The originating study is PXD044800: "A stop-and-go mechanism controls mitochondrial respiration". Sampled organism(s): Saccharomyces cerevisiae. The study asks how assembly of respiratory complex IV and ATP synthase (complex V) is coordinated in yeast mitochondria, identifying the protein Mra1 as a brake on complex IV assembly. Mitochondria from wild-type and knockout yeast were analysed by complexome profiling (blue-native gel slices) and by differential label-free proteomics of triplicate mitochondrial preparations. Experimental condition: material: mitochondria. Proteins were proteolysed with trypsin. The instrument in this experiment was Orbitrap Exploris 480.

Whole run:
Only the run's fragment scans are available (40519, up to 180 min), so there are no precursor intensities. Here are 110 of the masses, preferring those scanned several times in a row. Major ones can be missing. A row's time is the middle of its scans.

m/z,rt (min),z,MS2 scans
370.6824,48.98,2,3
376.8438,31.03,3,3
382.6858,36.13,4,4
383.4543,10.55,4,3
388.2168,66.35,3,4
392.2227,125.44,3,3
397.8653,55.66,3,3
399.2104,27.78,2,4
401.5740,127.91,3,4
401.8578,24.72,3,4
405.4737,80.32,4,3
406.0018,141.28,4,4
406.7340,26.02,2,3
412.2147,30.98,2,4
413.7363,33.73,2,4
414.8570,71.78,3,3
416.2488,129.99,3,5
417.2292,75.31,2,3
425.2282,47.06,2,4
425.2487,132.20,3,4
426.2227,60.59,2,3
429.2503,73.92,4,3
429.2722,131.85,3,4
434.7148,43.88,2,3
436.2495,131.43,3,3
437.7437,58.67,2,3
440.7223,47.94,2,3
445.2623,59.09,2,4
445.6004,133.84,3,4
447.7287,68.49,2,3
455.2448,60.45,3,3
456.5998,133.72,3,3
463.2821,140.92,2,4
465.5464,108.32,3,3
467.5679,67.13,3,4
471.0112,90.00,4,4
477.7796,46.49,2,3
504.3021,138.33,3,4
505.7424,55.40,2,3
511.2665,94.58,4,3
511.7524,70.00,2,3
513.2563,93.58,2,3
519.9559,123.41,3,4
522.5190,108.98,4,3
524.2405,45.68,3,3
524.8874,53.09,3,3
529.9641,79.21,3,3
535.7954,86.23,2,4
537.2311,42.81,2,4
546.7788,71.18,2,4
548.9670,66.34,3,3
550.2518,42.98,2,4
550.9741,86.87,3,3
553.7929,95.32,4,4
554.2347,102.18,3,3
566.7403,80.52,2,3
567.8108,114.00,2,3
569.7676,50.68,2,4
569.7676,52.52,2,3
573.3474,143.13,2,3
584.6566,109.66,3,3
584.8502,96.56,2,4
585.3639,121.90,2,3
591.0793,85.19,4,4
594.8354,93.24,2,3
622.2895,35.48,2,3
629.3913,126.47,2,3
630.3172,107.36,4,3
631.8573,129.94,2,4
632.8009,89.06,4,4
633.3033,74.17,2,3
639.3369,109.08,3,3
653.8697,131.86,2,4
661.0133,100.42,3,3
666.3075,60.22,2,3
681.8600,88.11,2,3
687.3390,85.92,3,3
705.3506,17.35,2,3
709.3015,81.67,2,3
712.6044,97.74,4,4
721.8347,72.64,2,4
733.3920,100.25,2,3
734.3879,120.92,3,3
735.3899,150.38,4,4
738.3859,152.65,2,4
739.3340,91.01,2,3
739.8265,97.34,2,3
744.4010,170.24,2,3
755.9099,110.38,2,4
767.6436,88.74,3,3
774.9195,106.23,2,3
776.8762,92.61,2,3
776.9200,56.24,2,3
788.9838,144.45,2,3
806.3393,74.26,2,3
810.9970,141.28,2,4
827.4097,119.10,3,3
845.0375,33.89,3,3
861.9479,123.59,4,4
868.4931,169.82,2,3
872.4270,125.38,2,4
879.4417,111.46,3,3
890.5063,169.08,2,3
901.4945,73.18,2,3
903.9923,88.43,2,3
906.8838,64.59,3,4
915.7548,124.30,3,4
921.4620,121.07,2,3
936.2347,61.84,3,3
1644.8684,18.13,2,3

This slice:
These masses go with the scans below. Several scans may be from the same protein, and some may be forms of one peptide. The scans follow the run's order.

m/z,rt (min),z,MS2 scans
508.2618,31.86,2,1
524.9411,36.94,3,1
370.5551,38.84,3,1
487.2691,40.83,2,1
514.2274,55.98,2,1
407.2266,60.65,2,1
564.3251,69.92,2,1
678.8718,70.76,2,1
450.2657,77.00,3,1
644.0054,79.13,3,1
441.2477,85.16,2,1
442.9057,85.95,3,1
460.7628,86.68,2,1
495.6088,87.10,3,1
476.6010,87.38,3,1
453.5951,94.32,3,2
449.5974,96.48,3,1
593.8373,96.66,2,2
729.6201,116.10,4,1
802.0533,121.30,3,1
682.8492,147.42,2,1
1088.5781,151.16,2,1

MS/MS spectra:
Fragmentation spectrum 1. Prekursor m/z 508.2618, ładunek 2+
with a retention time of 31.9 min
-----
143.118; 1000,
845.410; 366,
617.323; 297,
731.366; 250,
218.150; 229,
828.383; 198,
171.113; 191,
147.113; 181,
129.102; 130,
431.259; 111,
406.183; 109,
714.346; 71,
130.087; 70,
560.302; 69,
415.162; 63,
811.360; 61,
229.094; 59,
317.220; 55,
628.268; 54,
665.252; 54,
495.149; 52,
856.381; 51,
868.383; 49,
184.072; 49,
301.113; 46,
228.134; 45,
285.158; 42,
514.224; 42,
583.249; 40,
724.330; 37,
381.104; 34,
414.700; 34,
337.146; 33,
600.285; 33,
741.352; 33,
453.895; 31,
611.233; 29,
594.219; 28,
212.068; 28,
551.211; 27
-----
Fragment ions: y_1-H2O = 129.102, y_1-NH3 = 130.087, a_2 = 143.118, y_1 = 147.113, b_2 = 171.113, y_2 = 218.150, internal-LN = 228.134, internal-NN = 229.094, b_3 = 285.158, internal-NGE = 301.113, y_3 = 317.220, y_8-NH3²⁺ = 414.700, y_4 = 431.259, y_5 = 560.302, y_6 = 617.323, y_7-NH3 = 714.346, y_7 = 731.366, y_8-NH3 = 828.383, y_8 = 845.410
Best candidate: GLNNGENVAK
Probability correct: 99%

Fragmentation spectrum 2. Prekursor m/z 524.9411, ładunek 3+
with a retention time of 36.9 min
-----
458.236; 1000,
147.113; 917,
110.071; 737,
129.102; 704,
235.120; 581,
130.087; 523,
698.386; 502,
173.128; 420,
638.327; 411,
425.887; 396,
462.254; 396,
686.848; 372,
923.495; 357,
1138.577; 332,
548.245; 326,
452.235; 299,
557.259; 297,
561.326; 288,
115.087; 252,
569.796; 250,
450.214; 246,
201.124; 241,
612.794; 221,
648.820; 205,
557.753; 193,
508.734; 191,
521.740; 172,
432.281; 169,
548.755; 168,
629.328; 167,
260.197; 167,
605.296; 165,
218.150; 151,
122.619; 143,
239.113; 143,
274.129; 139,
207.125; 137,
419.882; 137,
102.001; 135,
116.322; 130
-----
Fragment ions: immonium H = 110.071, y_1-H2O = 129.102, y_1-NH3 = 130.087, y_1 = 147.113, a_2 = 173.128, b_2 = 201.124, internal-PH-CO = 207.125, internal-PH = 235.120, internal-HT = 239.113, y_2 = 260.197, y_11³⁺ = 425.887, y_4 = 432.281, y_12³⁺ = 458.236, y_8²⁺ = 462.254, y_5 = 561.326, y_10²⁺ = 569.796, b_11-H2O²⁺ = 612.794, y_11-H2O²⁺ = 629.328, y_11²⁺ = 638.327, y_12²⁺ = 686.848, y_6 = 698.386, y_8 = 923.495, y_10 = 1138.577
Best candidate: LSPHTNPQHETAIK
Probability correct: 99%

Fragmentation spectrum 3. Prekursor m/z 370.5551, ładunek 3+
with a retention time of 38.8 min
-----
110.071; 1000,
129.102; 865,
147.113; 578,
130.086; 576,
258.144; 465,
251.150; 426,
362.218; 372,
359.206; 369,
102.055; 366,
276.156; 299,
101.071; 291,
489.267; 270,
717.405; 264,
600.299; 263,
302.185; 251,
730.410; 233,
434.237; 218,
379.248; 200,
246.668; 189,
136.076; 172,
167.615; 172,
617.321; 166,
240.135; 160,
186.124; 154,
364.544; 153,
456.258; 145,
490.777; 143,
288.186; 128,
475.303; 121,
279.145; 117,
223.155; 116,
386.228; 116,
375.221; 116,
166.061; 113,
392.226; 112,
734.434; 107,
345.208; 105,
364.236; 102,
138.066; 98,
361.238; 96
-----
Fragment ions: immonium Q = 101.071, immonium E = 102.055, immonium H = 110.071, y_1-H2O = 129.102, y_1-NH3 = 130.086, y_1 = 147.113, internal-LH-CO = 223.155, b_4²⁺ = 246.668, internal-LH = 251.150, y_2-H2O = 258.144, y_2 = 276.156, b_5-NH3²⁺ = 302.185, b_6-NH3²⁺ = 359.206, b_3-H2O = 361.238, b_3-NH3 = 362.218, internal-LHL = 364.236, prec-NH3³⁺ = 364.544, y_3 = 375.221, b_3 = 379.248, y_7²⁺ = 434.237, b_4-NH3 = 475.303, y_4 = 489.267, y_8²⁺ = 490.777, y_5-NH3 = 600.299, y_5 = 617.321, b_6-NH3 = 717.405, y_6 = 730.410, b_6 = 734.434
Best candidate: KLHLQNVEK picked at isotope +1
Probability correct: 99%

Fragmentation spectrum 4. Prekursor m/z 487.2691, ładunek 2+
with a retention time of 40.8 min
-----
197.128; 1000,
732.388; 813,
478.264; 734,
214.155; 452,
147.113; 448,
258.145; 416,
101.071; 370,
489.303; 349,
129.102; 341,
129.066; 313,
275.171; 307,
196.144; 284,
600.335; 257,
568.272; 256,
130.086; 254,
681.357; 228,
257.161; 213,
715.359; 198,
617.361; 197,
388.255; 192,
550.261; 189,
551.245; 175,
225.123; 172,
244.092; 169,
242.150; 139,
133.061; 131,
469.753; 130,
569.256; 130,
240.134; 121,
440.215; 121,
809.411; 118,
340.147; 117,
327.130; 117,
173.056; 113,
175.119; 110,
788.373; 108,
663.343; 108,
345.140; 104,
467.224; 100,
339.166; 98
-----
Fragment ions: a_1 = 101.071, y_1-H2O = 129.102, y_1-NH3 = 130.086, y_1 = 147.113, a_2 = 214.155, b_2-NH3 = 225.123, b_2 = 242.150, internal-DQ = 244.092, y_2-H2O = 257.161, y_2-NH3 = 258.145, y_2 = 275.171, internal-DQT-H2O = 327.130, b_3-H2O = 339.166, b_3-NH3 = 340.147, internal-DQT = 345.140, y_3 = 388.255, b_4-H2O = 467.224, prec-H2O²⁺ = 478.264, y_4 = 489.303, b_5-H2O = 568.272, b_5-NH3 = 569.256, y_5-NH3 = 600.335, y_5 = 617.361, b_6-H2O = 681.357, y_6-NH3 = 715.359, y_6 = 732.388, b_7-H2O = 809.411
Best candidate: QIDQTLQK
Probability correct: 99%

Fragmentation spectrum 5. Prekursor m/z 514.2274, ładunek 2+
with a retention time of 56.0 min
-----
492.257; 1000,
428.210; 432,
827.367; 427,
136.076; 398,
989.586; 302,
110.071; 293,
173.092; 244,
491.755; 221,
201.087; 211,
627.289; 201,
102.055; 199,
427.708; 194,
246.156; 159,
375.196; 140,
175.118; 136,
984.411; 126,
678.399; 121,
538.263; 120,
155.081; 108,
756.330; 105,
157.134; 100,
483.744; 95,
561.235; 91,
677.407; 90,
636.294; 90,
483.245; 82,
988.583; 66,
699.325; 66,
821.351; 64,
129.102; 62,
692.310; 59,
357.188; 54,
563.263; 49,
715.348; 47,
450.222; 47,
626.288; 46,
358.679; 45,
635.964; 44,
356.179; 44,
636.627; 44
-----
Fragment ions: immonium E = 102.055, immonium Y = 136.076, a_2 = 173.092, y_1 = 175.118, b_2 = 201.087, y_4 = 627.289, y_5 = 756.330, y_6 = 827.367
Best candidate: AEAESW(+15.99)YR
Probability correct: 70%

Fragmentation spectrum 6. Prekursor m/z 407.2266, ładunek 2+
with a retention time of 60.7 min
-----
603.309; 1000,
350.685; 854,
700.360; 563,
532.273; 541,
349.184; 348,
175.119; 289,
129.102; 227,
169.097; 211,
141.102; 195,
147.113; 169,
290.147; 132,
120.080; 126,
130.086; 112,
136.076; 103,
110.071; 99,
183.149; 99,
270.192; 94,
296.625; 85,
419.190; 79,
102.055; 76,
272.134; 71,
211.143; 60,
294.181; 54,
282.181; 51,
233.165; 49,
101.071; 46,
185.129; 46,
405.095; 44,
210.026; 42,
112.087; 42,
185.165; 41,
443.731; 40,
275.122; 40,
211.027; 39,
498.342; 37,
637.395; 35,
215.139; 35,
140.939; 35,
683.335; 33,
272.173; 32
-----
Fragment ions: immonium E = 102.055, immonium R-NH3 = 112.087, internal-PA-CO = 141.102, internal-PA = 169.097, y_1 = 175.119, a_2 = 183.149, internal-AL = 185.129, b_2 = 211.143, y_2-H2O = 272.134, b_3 = 282.181, y_2 = 290.147, y_6²⁺ = 350.685, y_3 = 419.190, y_4 = 532.273, y_5 = 603.309, y_6-NH3 = 683.335, y_6 = 700.360
Best candidate: LPALEDR
Probability correct: 99%

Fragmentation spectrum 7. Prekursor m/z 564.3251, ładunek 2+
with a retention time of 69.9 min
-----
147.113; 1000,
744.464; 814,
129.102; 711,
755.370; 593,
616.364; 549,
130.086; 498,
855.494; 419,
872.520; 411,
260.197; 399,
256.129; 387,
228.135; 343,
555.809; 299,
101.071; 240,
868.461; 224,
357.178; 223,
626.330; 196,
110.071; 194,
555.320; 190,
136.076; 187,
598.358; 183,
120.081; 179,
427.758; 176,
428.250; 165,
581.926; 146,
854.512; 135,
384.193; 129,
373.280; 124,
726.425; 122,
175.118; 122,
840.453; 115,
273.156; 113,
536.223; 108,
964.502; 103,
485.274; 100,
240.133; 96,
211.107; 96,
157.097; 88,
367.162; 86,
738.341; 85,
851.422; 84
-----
Fragment ions: immonium Q = 101.071, y_1-H2O = 129.102, y_1-NH3 = 130.086, y_1 = 147.113, a_2 = 228.135, b_2 = 256.129, y_2 = 260.197, internal-NEL = 357.178, b_3-NH3 = 367.162, y_3 = 373.280, b_3 = 384.193, y_7-H2O²⁺ = 427.758, y_7-NH3²⁺ = 428.250, internal-KNEL = 485.274, prec-H2O²⁺ = 555.320, prec-NH3²⁺ = 555.809, y_5-H2O = 598.358, y_5 = 616.364, b_5 = 626.330, b_6-NH3 = 738.341, y_6 = 744.464, b_6 = 755.370, a_7 = 840.453, b_7-NH3 = 851.422, y_7-H2O = 854.512, y_7-NH3 = 855.494, b_7 = 868.461, y_7 = 872.520, b_8-NH3 = 964.502
Best candidate: (+27.99)-NIQKNELLK
Probability correct: 90%

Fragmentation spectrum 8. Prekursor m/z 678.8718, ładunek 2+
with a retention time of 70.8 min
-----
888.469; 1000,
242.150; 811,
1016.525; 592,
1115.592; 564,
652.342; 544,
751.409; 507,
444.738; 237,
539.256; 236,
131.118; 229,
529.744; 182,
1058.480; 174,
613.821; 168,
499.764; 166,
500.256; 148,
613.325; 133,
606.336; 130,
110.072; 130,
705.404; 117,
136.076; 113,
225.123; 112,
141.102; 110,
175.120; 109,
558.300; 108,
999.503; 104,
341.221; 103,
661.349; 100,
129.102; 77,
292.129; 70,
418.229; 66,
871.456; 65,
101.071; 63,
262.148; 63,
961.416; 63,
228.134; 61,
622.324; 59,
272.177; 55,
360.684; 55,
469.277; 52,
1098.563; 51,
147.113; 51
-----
Fragment ions: immonium Q = 101.071, immonium H = 110.072, immonium Y = 136.076, y_1 = 175.120, b_2-NH3 = 225.123, internal-QV = 228.134, b_2 = 242.150, y_2 = 262.148, b_3 = 341.221, y_7²⁺ = 444.738, b_4 = 469.277, y_8-H2O²⁺ = 499.764, y_8-NH3²⁺ = 500.256, y_4 = 539.256, y_9²⁺ = 558.300, b_5 = 606.336, y_10-H2O²⁺ = 613.325, y_10-NH3²⁺ = 613.821, y_10²⁺ = 622.324, y_5 = 652.342, b_6 = 705.404, y_6 = 751.409, y_7 = 888.469, y_8-NH3 = 999.503, y_8 = 1016.525, y_9-NH3 = 1098.563, y_9 = 1115.592
Best candidate: LQVQHVINYSR
Probability correct: 99%

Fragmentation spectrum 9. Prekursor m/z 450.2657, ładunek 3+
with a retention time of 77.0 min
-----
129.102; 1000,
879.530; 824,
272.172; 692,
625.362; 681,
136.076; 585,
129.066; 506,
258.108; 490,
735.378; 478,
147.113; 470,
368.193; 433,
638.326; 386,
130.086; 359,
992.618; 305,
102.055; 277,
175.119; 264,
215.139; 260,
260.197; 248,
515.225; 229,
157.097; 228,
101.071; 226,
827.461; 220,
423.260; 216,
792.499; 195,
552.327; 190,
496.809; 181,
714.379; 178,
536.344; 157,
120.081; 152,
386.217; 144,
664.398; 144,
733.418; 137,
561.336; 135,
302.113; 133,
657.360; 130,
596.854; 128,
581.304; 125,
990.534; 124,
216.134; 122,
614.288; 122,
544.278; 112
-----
Fragment ions: immonium Q = 101.071, immonium E = 102.055, internal-GA = 129.066, a_2 = 129.102, y_1-NH3 = 130.086, immonium Y = 136.076, y_1 = 147.113, b_2 = 157.097, internal-SK = 216.134, internal-GAE = 258.108, y_2 = 260.197, y_3 = 423.260, y_8²⁺ = 496.809, y_4 = 536.344, y_9-H2O²⁺ = 552.327, y_9²⁺ = 561.336, y_10²⁺ = 596.854, y_11²⁺ = 625.362, y_5 = 664.398, y_6 = 792.499, y_7 = 879.530, y_8 = 992.618
Best candidate: VGAEISKQIYLK
Probability correct: 99%

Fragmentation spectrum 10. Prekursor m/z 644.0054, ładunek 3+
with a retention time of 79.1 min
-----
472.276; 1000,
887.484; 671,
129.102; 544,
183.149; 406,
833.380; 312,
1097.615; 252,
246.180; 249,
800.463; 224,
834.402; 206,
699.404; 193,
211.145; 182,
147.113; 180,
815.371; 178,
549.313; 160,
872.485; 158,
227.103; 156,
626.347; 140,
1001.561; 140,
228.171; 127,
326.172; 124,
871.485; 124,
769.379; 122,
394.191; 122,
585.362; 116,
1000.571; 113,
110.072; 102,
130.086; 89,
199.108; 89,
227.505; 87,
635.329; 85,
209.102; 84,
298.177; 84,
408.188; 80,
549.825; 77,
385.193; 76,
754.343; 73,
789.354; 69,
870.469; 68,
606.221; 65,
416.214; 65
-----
Fragment ions: y_1-H2O = 129.102, y_1-NH3 = 130.086, y_1 = 147.113, b_4-NH3²⁺ = 199.108, b_2-NH3 = 211.145, internal-PE = 227.103, b_2 = 228.171, y_2 = 246.180, internal-PLS = 298.177, b_3-NH3 = 326.172, b_8-H2O²⁺ = 408.188, internal-LSTN = 416.214, y_4 = 472.276, y_10²⁺ = 549.313, y_5 = 585.362, internal-PLSTNI = 626.347, y_6 = 699.404, b_15-H2O²⁺ = 769.379, y_7 = 800.463, b_8-H2O = 815.371, b_8 = 833.380, b_16-NH3²⁺ = 834.402, y_8-NH3 = 870.469, y_8 = 887.484, y_9 = 1000.571, y_10 = 1097.615
Best candidate: VKDAM(+15.99)NGTPLSTNIPEVK
Probability correct: 99%

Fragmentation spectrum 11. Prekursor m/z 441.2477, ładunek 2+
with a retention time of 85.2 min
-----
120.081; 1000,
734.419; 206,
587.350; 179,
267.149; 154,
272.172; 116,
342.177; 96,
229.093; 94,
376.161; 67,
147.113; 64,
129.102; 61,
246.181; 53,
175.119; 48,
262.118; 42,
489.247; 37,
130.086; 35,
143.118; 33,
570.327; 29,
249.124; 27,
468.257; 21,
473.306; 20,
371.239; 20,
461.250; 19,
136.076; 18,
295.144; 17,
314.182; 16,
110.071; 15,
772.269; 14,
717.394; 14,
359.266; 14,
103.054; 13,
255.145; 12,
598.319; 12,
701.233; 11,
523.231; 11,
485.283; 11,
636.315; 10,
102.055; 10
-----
Fragment ions: immonium F = 120.081, y_1-H2O = 129.102, y_1-NH3 = 130.086, y_1 = 147.113, internal-NN = 229.093, y_2 = 246.181, internal-FN = 262.118, a_2 = 267.149, b_2 = 295.144, internal-NNI = 342.177, y_3 = 359.266, internal-FNN = 376.161, y_4 = 473.306, internal-FNNI = 489.247, b_4 = 523.231, y_5-NH3 = 570.327, y_5 = 587.350, b_5 = 636.315, y_6-NH3 = 717.394, y_6 = 734.419
Best candidate: FFNNIVK
Probability correct: 99%

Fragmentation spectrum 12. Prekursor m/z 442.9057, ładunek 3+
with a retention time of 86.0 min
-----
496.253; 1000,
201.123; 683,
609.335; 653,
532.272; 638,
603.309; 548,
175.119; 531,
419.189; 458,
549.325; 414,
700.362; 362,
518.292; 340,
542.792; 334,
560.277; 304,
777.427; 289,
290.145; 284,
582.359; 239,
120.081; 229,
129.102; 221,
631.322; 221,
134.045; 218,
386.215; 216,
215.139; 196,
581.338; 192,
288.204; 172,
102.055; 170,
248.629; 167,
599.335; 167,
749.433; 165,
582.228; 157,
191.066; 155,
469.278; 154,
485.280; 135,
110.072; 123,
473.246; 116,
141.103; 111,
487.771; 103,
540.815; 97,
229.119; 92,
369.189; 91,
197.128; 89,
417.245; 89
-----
Relative to scan 6, this peptide measures about 513.26 Da heavier. The peaks in common include that scan's y_1, y_2, y_3, y_4, y_5 and y_6.
Fragment ions: a_1 = 102.055, y_1 = 175.119, internal-LD-CO = 201.123, a_2 = 215.139, internal-LD = 229.119, b_4-H2O²⁺ = 248.629, y_2 = 290.145, y_3 = 419.189, y_8²⁺ = 485.280, b_4-H2O = 496.253, y_4 = 532.272, y_9²⁺ = 542.792, y_10²⁺ = 599.335, y_5 = 603.309, b_5-H2O = 609.335, y_6 = 700.362, b_7-H2O = 777.427
Best candidate: ELDRLPALEDR
Probability correct: 99%

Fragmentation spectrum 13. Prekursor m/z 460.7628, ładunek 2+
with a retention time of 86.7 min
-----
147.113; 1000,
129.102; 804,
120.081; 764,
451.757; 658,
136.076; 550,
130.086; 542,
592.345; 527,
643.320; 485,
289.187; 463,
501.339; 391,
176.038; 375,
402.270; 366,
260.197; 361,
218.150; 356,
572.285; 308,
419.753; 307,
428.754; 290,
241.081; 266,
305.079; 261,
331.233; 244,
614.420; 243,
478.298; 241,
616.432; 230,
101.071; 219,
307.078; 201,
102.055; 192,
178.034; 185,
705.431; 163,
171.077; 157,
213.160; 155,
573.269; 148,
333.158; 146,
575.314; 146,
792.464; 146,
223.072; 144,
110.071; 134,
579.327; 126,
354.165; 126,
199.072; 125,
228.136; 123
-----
Fragment ions: a_1 = 101.071, immonium F = 120.081, y_1-H2O = 129.102, y_1-NH3 = 130.086, y_1 = 147.113, b_2-NH3 = 199.072, internal-LN = 228.136, y_2 = 260.197, y_3 = 331.233, internal-NFA = 333.158, prec-H2O²⁺ = 451.757, y_4 = 478.298, b_5-H2O = 572.285, b_5-NH3 = 573.269, y_5-NH3 = 575.314, y_5 = 592.345, b_6-H2O = 643.320, y_6 = 705.431, y_7 = 792.464
Best candidate: QSLNFALK
Probability correct: 99%

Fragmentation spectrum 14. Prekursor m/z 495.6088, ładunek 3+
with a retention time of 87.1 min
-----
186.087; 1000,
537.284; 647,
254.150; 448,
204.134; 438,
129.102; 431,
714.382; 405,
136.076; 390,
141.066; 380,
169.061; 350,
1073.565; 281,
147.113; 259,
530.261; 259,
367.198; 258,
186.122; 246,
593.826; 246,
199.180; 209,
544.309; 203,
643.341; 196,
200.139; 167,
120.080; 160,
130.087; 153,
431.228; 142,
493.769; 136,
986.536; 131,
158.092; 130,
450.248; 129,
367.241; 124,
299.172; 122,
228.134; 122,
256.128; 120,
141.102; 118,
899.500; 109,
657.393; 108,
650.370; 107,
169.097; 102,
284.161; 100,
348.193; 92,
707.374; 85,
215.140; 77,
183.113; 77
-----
Fragment ions: y_1-H2O = 129.102, y_1-NH3 = 130.087, immonium Y = 136.076, y_1 = 147.113, a_2 = 158.092, b_2-NH3 = 169.061, b_2 = 186.087, y_2-H2O = 186.122, internal-NL-CO = 200.139, y_2 = 204.134, internal-NL = 228.134, b_3 = 299.172, internal-ALY = 348.193, y_3 = 367.198, internal-SSK(+57.02)A = 431.228, y_7²⁺ = 450.248, y_8²⁺ = 493.769, y_4 = 530.261, y_9²⁺ = 537.284, y_10²⁺ = 593.826, y_5 = 643.341, y_11²⁺ = 650.370, y_6 = 714.382, y_7 = 899.500, y_8 = 986.536, y_9 = 1073.565
Best candidate: ANLLSSK(+57.02)ALYYGK
Probability correct: 90%

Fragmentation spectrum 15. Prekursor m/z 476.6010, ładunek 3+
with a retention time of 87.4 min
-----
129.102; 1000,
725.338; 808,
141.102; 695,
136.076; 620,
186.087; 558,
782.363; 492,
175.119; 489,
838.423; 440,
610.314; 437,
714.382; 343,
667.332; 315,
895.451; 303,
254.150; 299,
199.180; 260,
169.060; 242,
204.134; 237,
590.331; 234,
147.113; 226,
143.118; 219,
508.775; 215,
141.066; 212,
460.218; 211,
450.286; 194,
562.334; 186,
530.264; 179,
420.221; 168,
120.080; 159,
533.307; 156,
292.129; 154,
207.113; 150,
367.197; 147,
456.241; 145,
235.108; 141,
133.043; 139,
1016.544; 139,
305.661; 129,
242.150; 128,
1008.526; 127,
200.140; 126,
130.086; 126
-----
Compared with scan 14, the neutral mass is about 57.02 Da lighter. The peaks in common include that scan's b_2, y_1, y_2, y_3, y_4 and y_6. Shifted by that mass, divided by the ion's charge: scan 14's y_9 to 1016.544, y_9²⁺ to 508.775.
Fragment ions: y_1-H2O = 129.102, y_1-NH3 = 130.086, immonium Y = 136.076, y_1 = 147.113, b_2-NH3 = 169.060, b_2 = 186.087, y_2 = 204.134, y_3 = 367.197, y_9²⁺ = 508.775, y_4 = 530.264, y_6 = 714.382, y_9 = 1016.544
Best candidate: ANLLSSKALYYGK
Probability correct: 99%

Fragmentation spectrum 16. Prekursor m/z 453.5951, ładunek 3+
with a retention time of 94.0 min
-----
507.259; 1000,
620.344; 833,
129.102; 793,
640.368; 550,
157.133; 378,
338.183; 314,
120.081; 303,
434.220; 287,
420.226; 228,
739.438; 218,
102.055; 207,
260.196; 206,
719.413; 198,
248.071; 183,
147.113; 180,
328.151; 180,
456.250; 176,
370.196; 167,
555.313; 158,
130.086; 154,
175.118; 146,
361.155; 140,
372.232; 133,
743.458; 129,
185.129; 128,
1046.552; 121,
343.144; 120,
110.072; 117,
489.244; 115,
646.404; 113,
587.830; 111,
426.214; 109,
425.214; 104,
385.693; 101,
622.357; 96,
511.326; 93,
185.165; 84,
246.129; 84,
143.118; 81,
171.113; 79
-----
Fragment ions: immonium E = 102.055, y_1-H2O = 129.102, y_1-NH3 = 130.086, y_1 = 147.113, a_2 = 157.133, b_2 = 185.129, internal-SC(+57.02) = 248.071, y_2 = 260.196, internal-PTE = 328.151, internal-LSC(+57.02)-H2O = 343.144, internal-LSC(+57.02) = 361.155, y_3 = 420.226, y_4-H2O = 489.244, y_4 = 507.259, b_5 = 511.326, y_10²⁺ = 587.830, y_5 = 620.344, b_6-H2O = 622.357, b_6 = 640.368, y_6 = 719.413, b_7 = 739.438, y_9 = 1046.552
Best candidate: ALKPTEVLSC(+57.02)LK
Probability correct: 99%

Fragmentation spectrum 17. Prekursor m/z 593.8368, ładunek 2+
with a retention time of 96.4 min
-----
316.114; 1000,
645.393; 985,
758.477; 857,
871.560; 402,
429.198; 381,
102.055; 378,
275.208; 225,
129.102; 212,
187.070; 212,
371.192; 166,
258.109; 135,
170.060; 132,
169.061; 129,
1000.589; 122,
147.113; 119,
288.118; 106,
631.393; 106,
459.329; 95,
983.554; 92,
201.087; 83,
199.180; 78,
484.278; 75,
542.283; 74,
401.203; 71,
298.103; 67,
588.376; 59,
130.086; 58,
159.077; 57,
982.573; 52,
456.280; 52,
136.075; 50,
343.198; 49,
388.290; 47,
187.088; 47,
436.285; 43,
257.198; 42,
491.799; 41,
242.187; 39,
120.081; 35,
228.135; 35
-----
Fragment ions: immonium E = 102.055, a_2 = 159.077, b_2-H2O = 169.061, b_2 = 187.070, internal-AE = 201.087, internal-KI = 242.187, a_3 = 288.118, b_3-H2O = 298.103, b_3 = 316.114, a_4 = 401.203, b_4 = 429.198, y_8²⁺ = 436.285, y_9-H2O²⁺ = 491.799, b_5 = 542.283, y_6 = 645.393, y_7 = 758.477, y_8 = 871.560
Best candidate: DAEILAKIAKD
Probability correct: 90%

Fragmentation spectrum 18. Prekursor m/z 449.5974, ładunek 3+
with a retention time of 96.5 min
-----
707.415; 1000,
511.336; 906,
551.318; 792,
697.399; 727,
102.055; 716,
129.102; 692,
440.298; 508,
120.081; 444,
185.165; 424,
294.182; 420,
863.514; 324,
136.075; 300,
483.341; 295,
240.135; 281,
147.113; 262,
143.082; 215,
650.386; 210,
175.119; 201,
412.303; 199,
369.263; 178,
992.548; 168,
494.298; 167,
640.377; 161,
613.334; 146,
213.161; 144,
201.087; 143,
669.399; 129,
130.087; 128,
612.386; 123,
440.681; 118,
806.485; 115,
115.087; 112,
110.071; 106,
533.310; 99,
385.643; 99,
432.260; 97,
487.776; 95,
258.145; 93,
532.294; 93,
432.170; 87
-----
Fragment ions: no assignments
Best candidate: not identified

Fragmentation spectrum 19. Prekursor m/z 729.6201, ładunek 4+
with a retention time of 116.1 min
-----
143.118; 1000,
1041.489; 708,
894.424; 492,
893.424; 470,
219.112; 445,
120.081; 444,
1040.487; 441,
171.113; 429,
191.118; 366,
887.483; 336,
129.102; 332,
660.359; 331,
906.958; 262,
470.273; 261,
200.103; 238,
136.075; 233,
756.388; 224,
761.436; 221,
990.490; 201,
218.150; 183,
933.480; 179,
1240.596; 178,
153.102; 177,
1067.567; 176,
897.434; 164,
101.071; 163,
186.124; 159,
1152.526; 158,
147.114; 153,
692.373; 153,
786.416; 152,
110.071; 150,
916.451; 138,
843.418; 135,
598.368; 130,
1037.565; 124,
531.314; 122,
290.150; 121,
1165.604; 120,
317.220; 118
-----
Fragment ions: immonium Q = 101.071, immonium F = 120.081, immonium Y = 136.075, a_2 = 186.124, y_4 = 470.273, y_5 = 598.368, y_11²⁺ = 692.373, b_7 = 756.388, y_6 = 761.436, y_13²⁺ = 786.416, y_8 = 1037.565
Best candidate: VNGIKEDPFTDQSTAFQYLYKPTPR
Probability correct: 90%

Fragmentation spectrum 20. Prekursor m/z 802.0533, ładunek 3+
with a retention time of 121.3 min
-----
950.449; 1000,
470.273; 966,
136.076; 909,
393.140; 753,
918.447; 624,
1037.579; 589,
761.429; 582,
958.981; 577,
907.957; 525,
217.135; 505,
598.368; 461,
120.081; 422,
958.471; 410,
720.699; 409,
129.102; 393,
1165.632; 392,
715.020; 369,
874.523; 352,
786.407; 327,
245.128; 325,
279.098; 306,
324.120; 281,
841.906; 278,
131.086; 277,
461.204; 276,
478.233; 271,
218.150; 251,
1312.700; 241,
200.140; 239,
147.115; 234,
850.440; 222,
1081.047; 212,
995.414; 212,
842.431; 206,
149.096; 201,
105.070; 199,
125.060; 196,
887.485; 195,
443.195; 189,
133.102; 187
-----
Compared with scan 19, the neutral mass is about 511.31 Da lighter. The peaks in common include that scan's y_4, y_5, y_6, y_8 and y_13²⁺.
Fragment ions: immonium F = 120.081, immonium Y = 136.076, internal-PF-CO = 217.135, internal-PF = 245.128, b_3-H2O = 324.120, internal-DPFT = 461.204, y_4 = 470.273, y_5 = 598.368, y_18³⁺ = 720.699, y_6 = 761.429, y_13²⁺ = 786.407, y_14²⁺ = 850.440, y_7 = 874.523, y_15²⁺ = 907.957, y_16²⁺ = 958.471, y_8 = 1037.579, y_9 = 1165.632, y_10 = 1312.700
Best candidate: EDPFTDQSTAFQYLYKPTPR
Probability correct: 99%

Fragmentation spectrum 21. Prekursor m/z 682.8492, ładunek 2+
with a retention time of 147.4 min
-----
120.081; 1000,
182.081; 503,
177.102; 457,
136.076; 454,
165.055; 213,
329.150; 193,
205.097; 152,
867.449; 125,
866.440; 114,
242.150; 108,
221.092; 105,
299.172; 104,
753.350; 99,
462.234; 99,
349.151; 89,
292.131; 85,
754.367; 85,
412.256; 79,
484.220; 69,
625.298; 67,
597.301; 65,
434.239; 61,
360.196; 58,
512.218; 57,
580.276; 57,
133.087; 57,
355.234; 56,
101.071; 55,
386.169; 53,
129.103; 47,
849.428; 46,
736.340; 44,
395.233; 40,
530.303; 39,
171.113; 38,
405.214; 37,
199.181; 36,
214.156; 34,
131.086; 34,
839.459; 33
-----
Fragment ions: immonium Q = 101.071, immonium F = 120.081, immonium Y = 136.076, internal-GI = 171.113, internal-GF-CO = 177.102, y_1 = 182.081, internal-GF = 205.097, internal-IQ-CO = 214.156, b_2 = 221.092, internal-IQ = 242.150, b_3 = 292.131, internal-GIQ = 299.172, y_2 = 329.150, internal-GAYG = 349.151, internal-IQL = 355.234, y_3 = 386.169, internal-AYGI = 405.214, internal-GIQL = 412.256, internal-YGIQ = 462.234, a_5 = 484.220, b_5 = 512.218, a_6 = 597.301, b_6 = 625.298, b_7 = 753.350, b_8 = 866.440, b_8 M+1 = 867.449
Best candidate: YGAYGIQLIGFY
Probability correct: 99%

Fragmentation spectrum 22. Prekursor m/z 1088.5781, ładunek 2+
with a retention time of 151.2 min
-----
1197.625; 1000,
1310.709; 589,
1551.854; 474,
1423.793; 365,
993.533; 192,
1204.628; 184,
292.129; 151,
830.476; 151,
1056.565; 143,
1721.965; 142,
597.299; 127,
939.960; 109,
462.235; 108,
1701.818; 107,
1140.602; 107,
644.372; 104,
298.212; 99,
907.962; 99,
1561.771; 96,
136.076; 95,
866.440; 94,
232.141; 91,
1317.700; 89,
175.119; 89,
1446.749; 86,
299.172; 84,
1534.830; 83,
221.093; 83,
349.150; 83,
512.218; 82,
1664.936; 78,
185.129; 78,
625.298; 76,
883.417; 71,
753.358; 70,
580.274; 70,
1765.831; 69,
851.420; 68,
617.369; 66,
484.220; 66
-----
Compared with scan 21, this peptide measures about 811.46 Da heavier. Shared peaks include that scan's b_2, b_3, b_5, b_6, b_7 and b_8. Moved by the same mass: that scan's y_1 to 993.533 (y_9 here), y_2 to 1140.602 (y_10 here), y_3 to 1197.625 (y_11 here).
Fragment ions: immonium Y = 136.076, y_1 = 175.119, b_2 = 221.093, y_2 = 232.141, b_3 = 292.129, internal-GIQ = 299.172, internal-GAYG = 349.150, internal-YGIQ = 462.235, a_5 = 484.220, b_5 = 512.218, a_6 = 597.299, b_6 = 625.298, y_6 = 644.372, b_7 = 753.358, y_8 = 830.476, b_8 = 866.440, y_9 = 993.533, y_10 = 1140.602, y_11 = 1197.625, y_12 = 1310.709, y_13 = 1423.793, y_14-NH3 = 1534.830, y_14 = 1551.854, y_15 = 1664.936, b_16-NH3 = 1701.818, y_16 = 1721.965
Best candidate: YGAYGIQLIGFYSVGEIIGR
Probability correct: 99%

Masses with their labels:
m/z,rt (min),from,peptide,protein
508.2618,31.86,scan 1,GLNNGENVAK,NIF3
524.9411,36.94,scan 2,LSPHTNPQHETAIK,NIF3
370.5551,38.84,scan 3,KLHLQNVEK picked at isotope +1,MGR1
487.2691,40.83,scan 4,QIDQTLQK,MIC27
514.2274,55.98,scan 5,AEAESW(+15.99)YR (uncertain),-
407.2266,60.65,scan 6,LPALEDR,RTN2
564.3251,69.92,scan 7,(+27.99)-NIQKNELLK,ATP20
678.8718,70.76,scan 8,LQVQHVINYSR,MIC27
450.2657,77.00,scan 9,VGAEISKQIYLK,ATP20
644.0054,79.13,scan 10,VKDAM(+15.99)NGTPLSTNIPEVK,MGR1
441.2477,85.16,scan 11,FFNNIVK,MGR1
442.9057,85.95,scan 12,ELDRLPALEDR,RTN2
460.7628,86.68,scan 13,QSLNFALK,ATP20
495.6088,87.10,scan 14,ANLLSSK(+57.02)ALYYGK,ATP20
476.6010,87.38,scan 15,ANLLSSKALYYGK,ATP20
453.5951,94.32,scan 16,ALKPTEVLSC(+57.02)LK,ATP20
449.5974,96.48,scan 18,unlabelled,-
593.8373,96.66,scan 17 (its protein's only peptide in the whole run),DAEILAKIAKD,HSP10 (rests on one peptide)
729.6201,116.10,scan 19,VNGIKEDPFTDQSTAFQYLYKPTPR,MRX7
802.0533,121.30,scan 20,EDPFTDQSTAFQYLYKPTPR,MRX7
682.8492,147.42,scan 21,YGAYGIQLIGFY,ATP20
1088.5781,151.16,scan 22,YGAYGIQLIGFYSVGEIIGR,ATP20

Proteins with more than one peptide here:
- Scans 1 and 2: 2 peptides of NGG1-interacting factor 3 (NIF3, P53081). These scans cover residues 91-104 and 133-142 of its 288 residues.
- Scans 3, 10 and 11: 3 peptides of Mitochondrial inner membrane i-AAA protease supercomplex subunit MGR1 (MGR1, P25573). These scans cover residues 192-198, 211-228 and 311-319 of its 417 residues.
- Scans 4 and 8: 2 peptides of MICOS complex subunit MIC27 (MIC27, P50945). These scans cover residues 78-88 and 211-218 of its 234 residues.
- Scans 6 and 12: 2 peptides of Reticulon-like protein 2 (RTN2, Q12443). These scans cover residues 114-124 of its 393 residues.
- Scans 7, 9, 13, 14, 15, 16, 21 and 22: 7 peptides of ATP synthase subunit g, mitochondrial (ATP20, Q12233). These scans cover residues 16-40 and 61-106 of its 115 residues.
- Scans 19 and 20: 2 peptides of MIOREX complex component 7 (MRX7, P53869). These scans cover residues 31-55 of its 86 residues.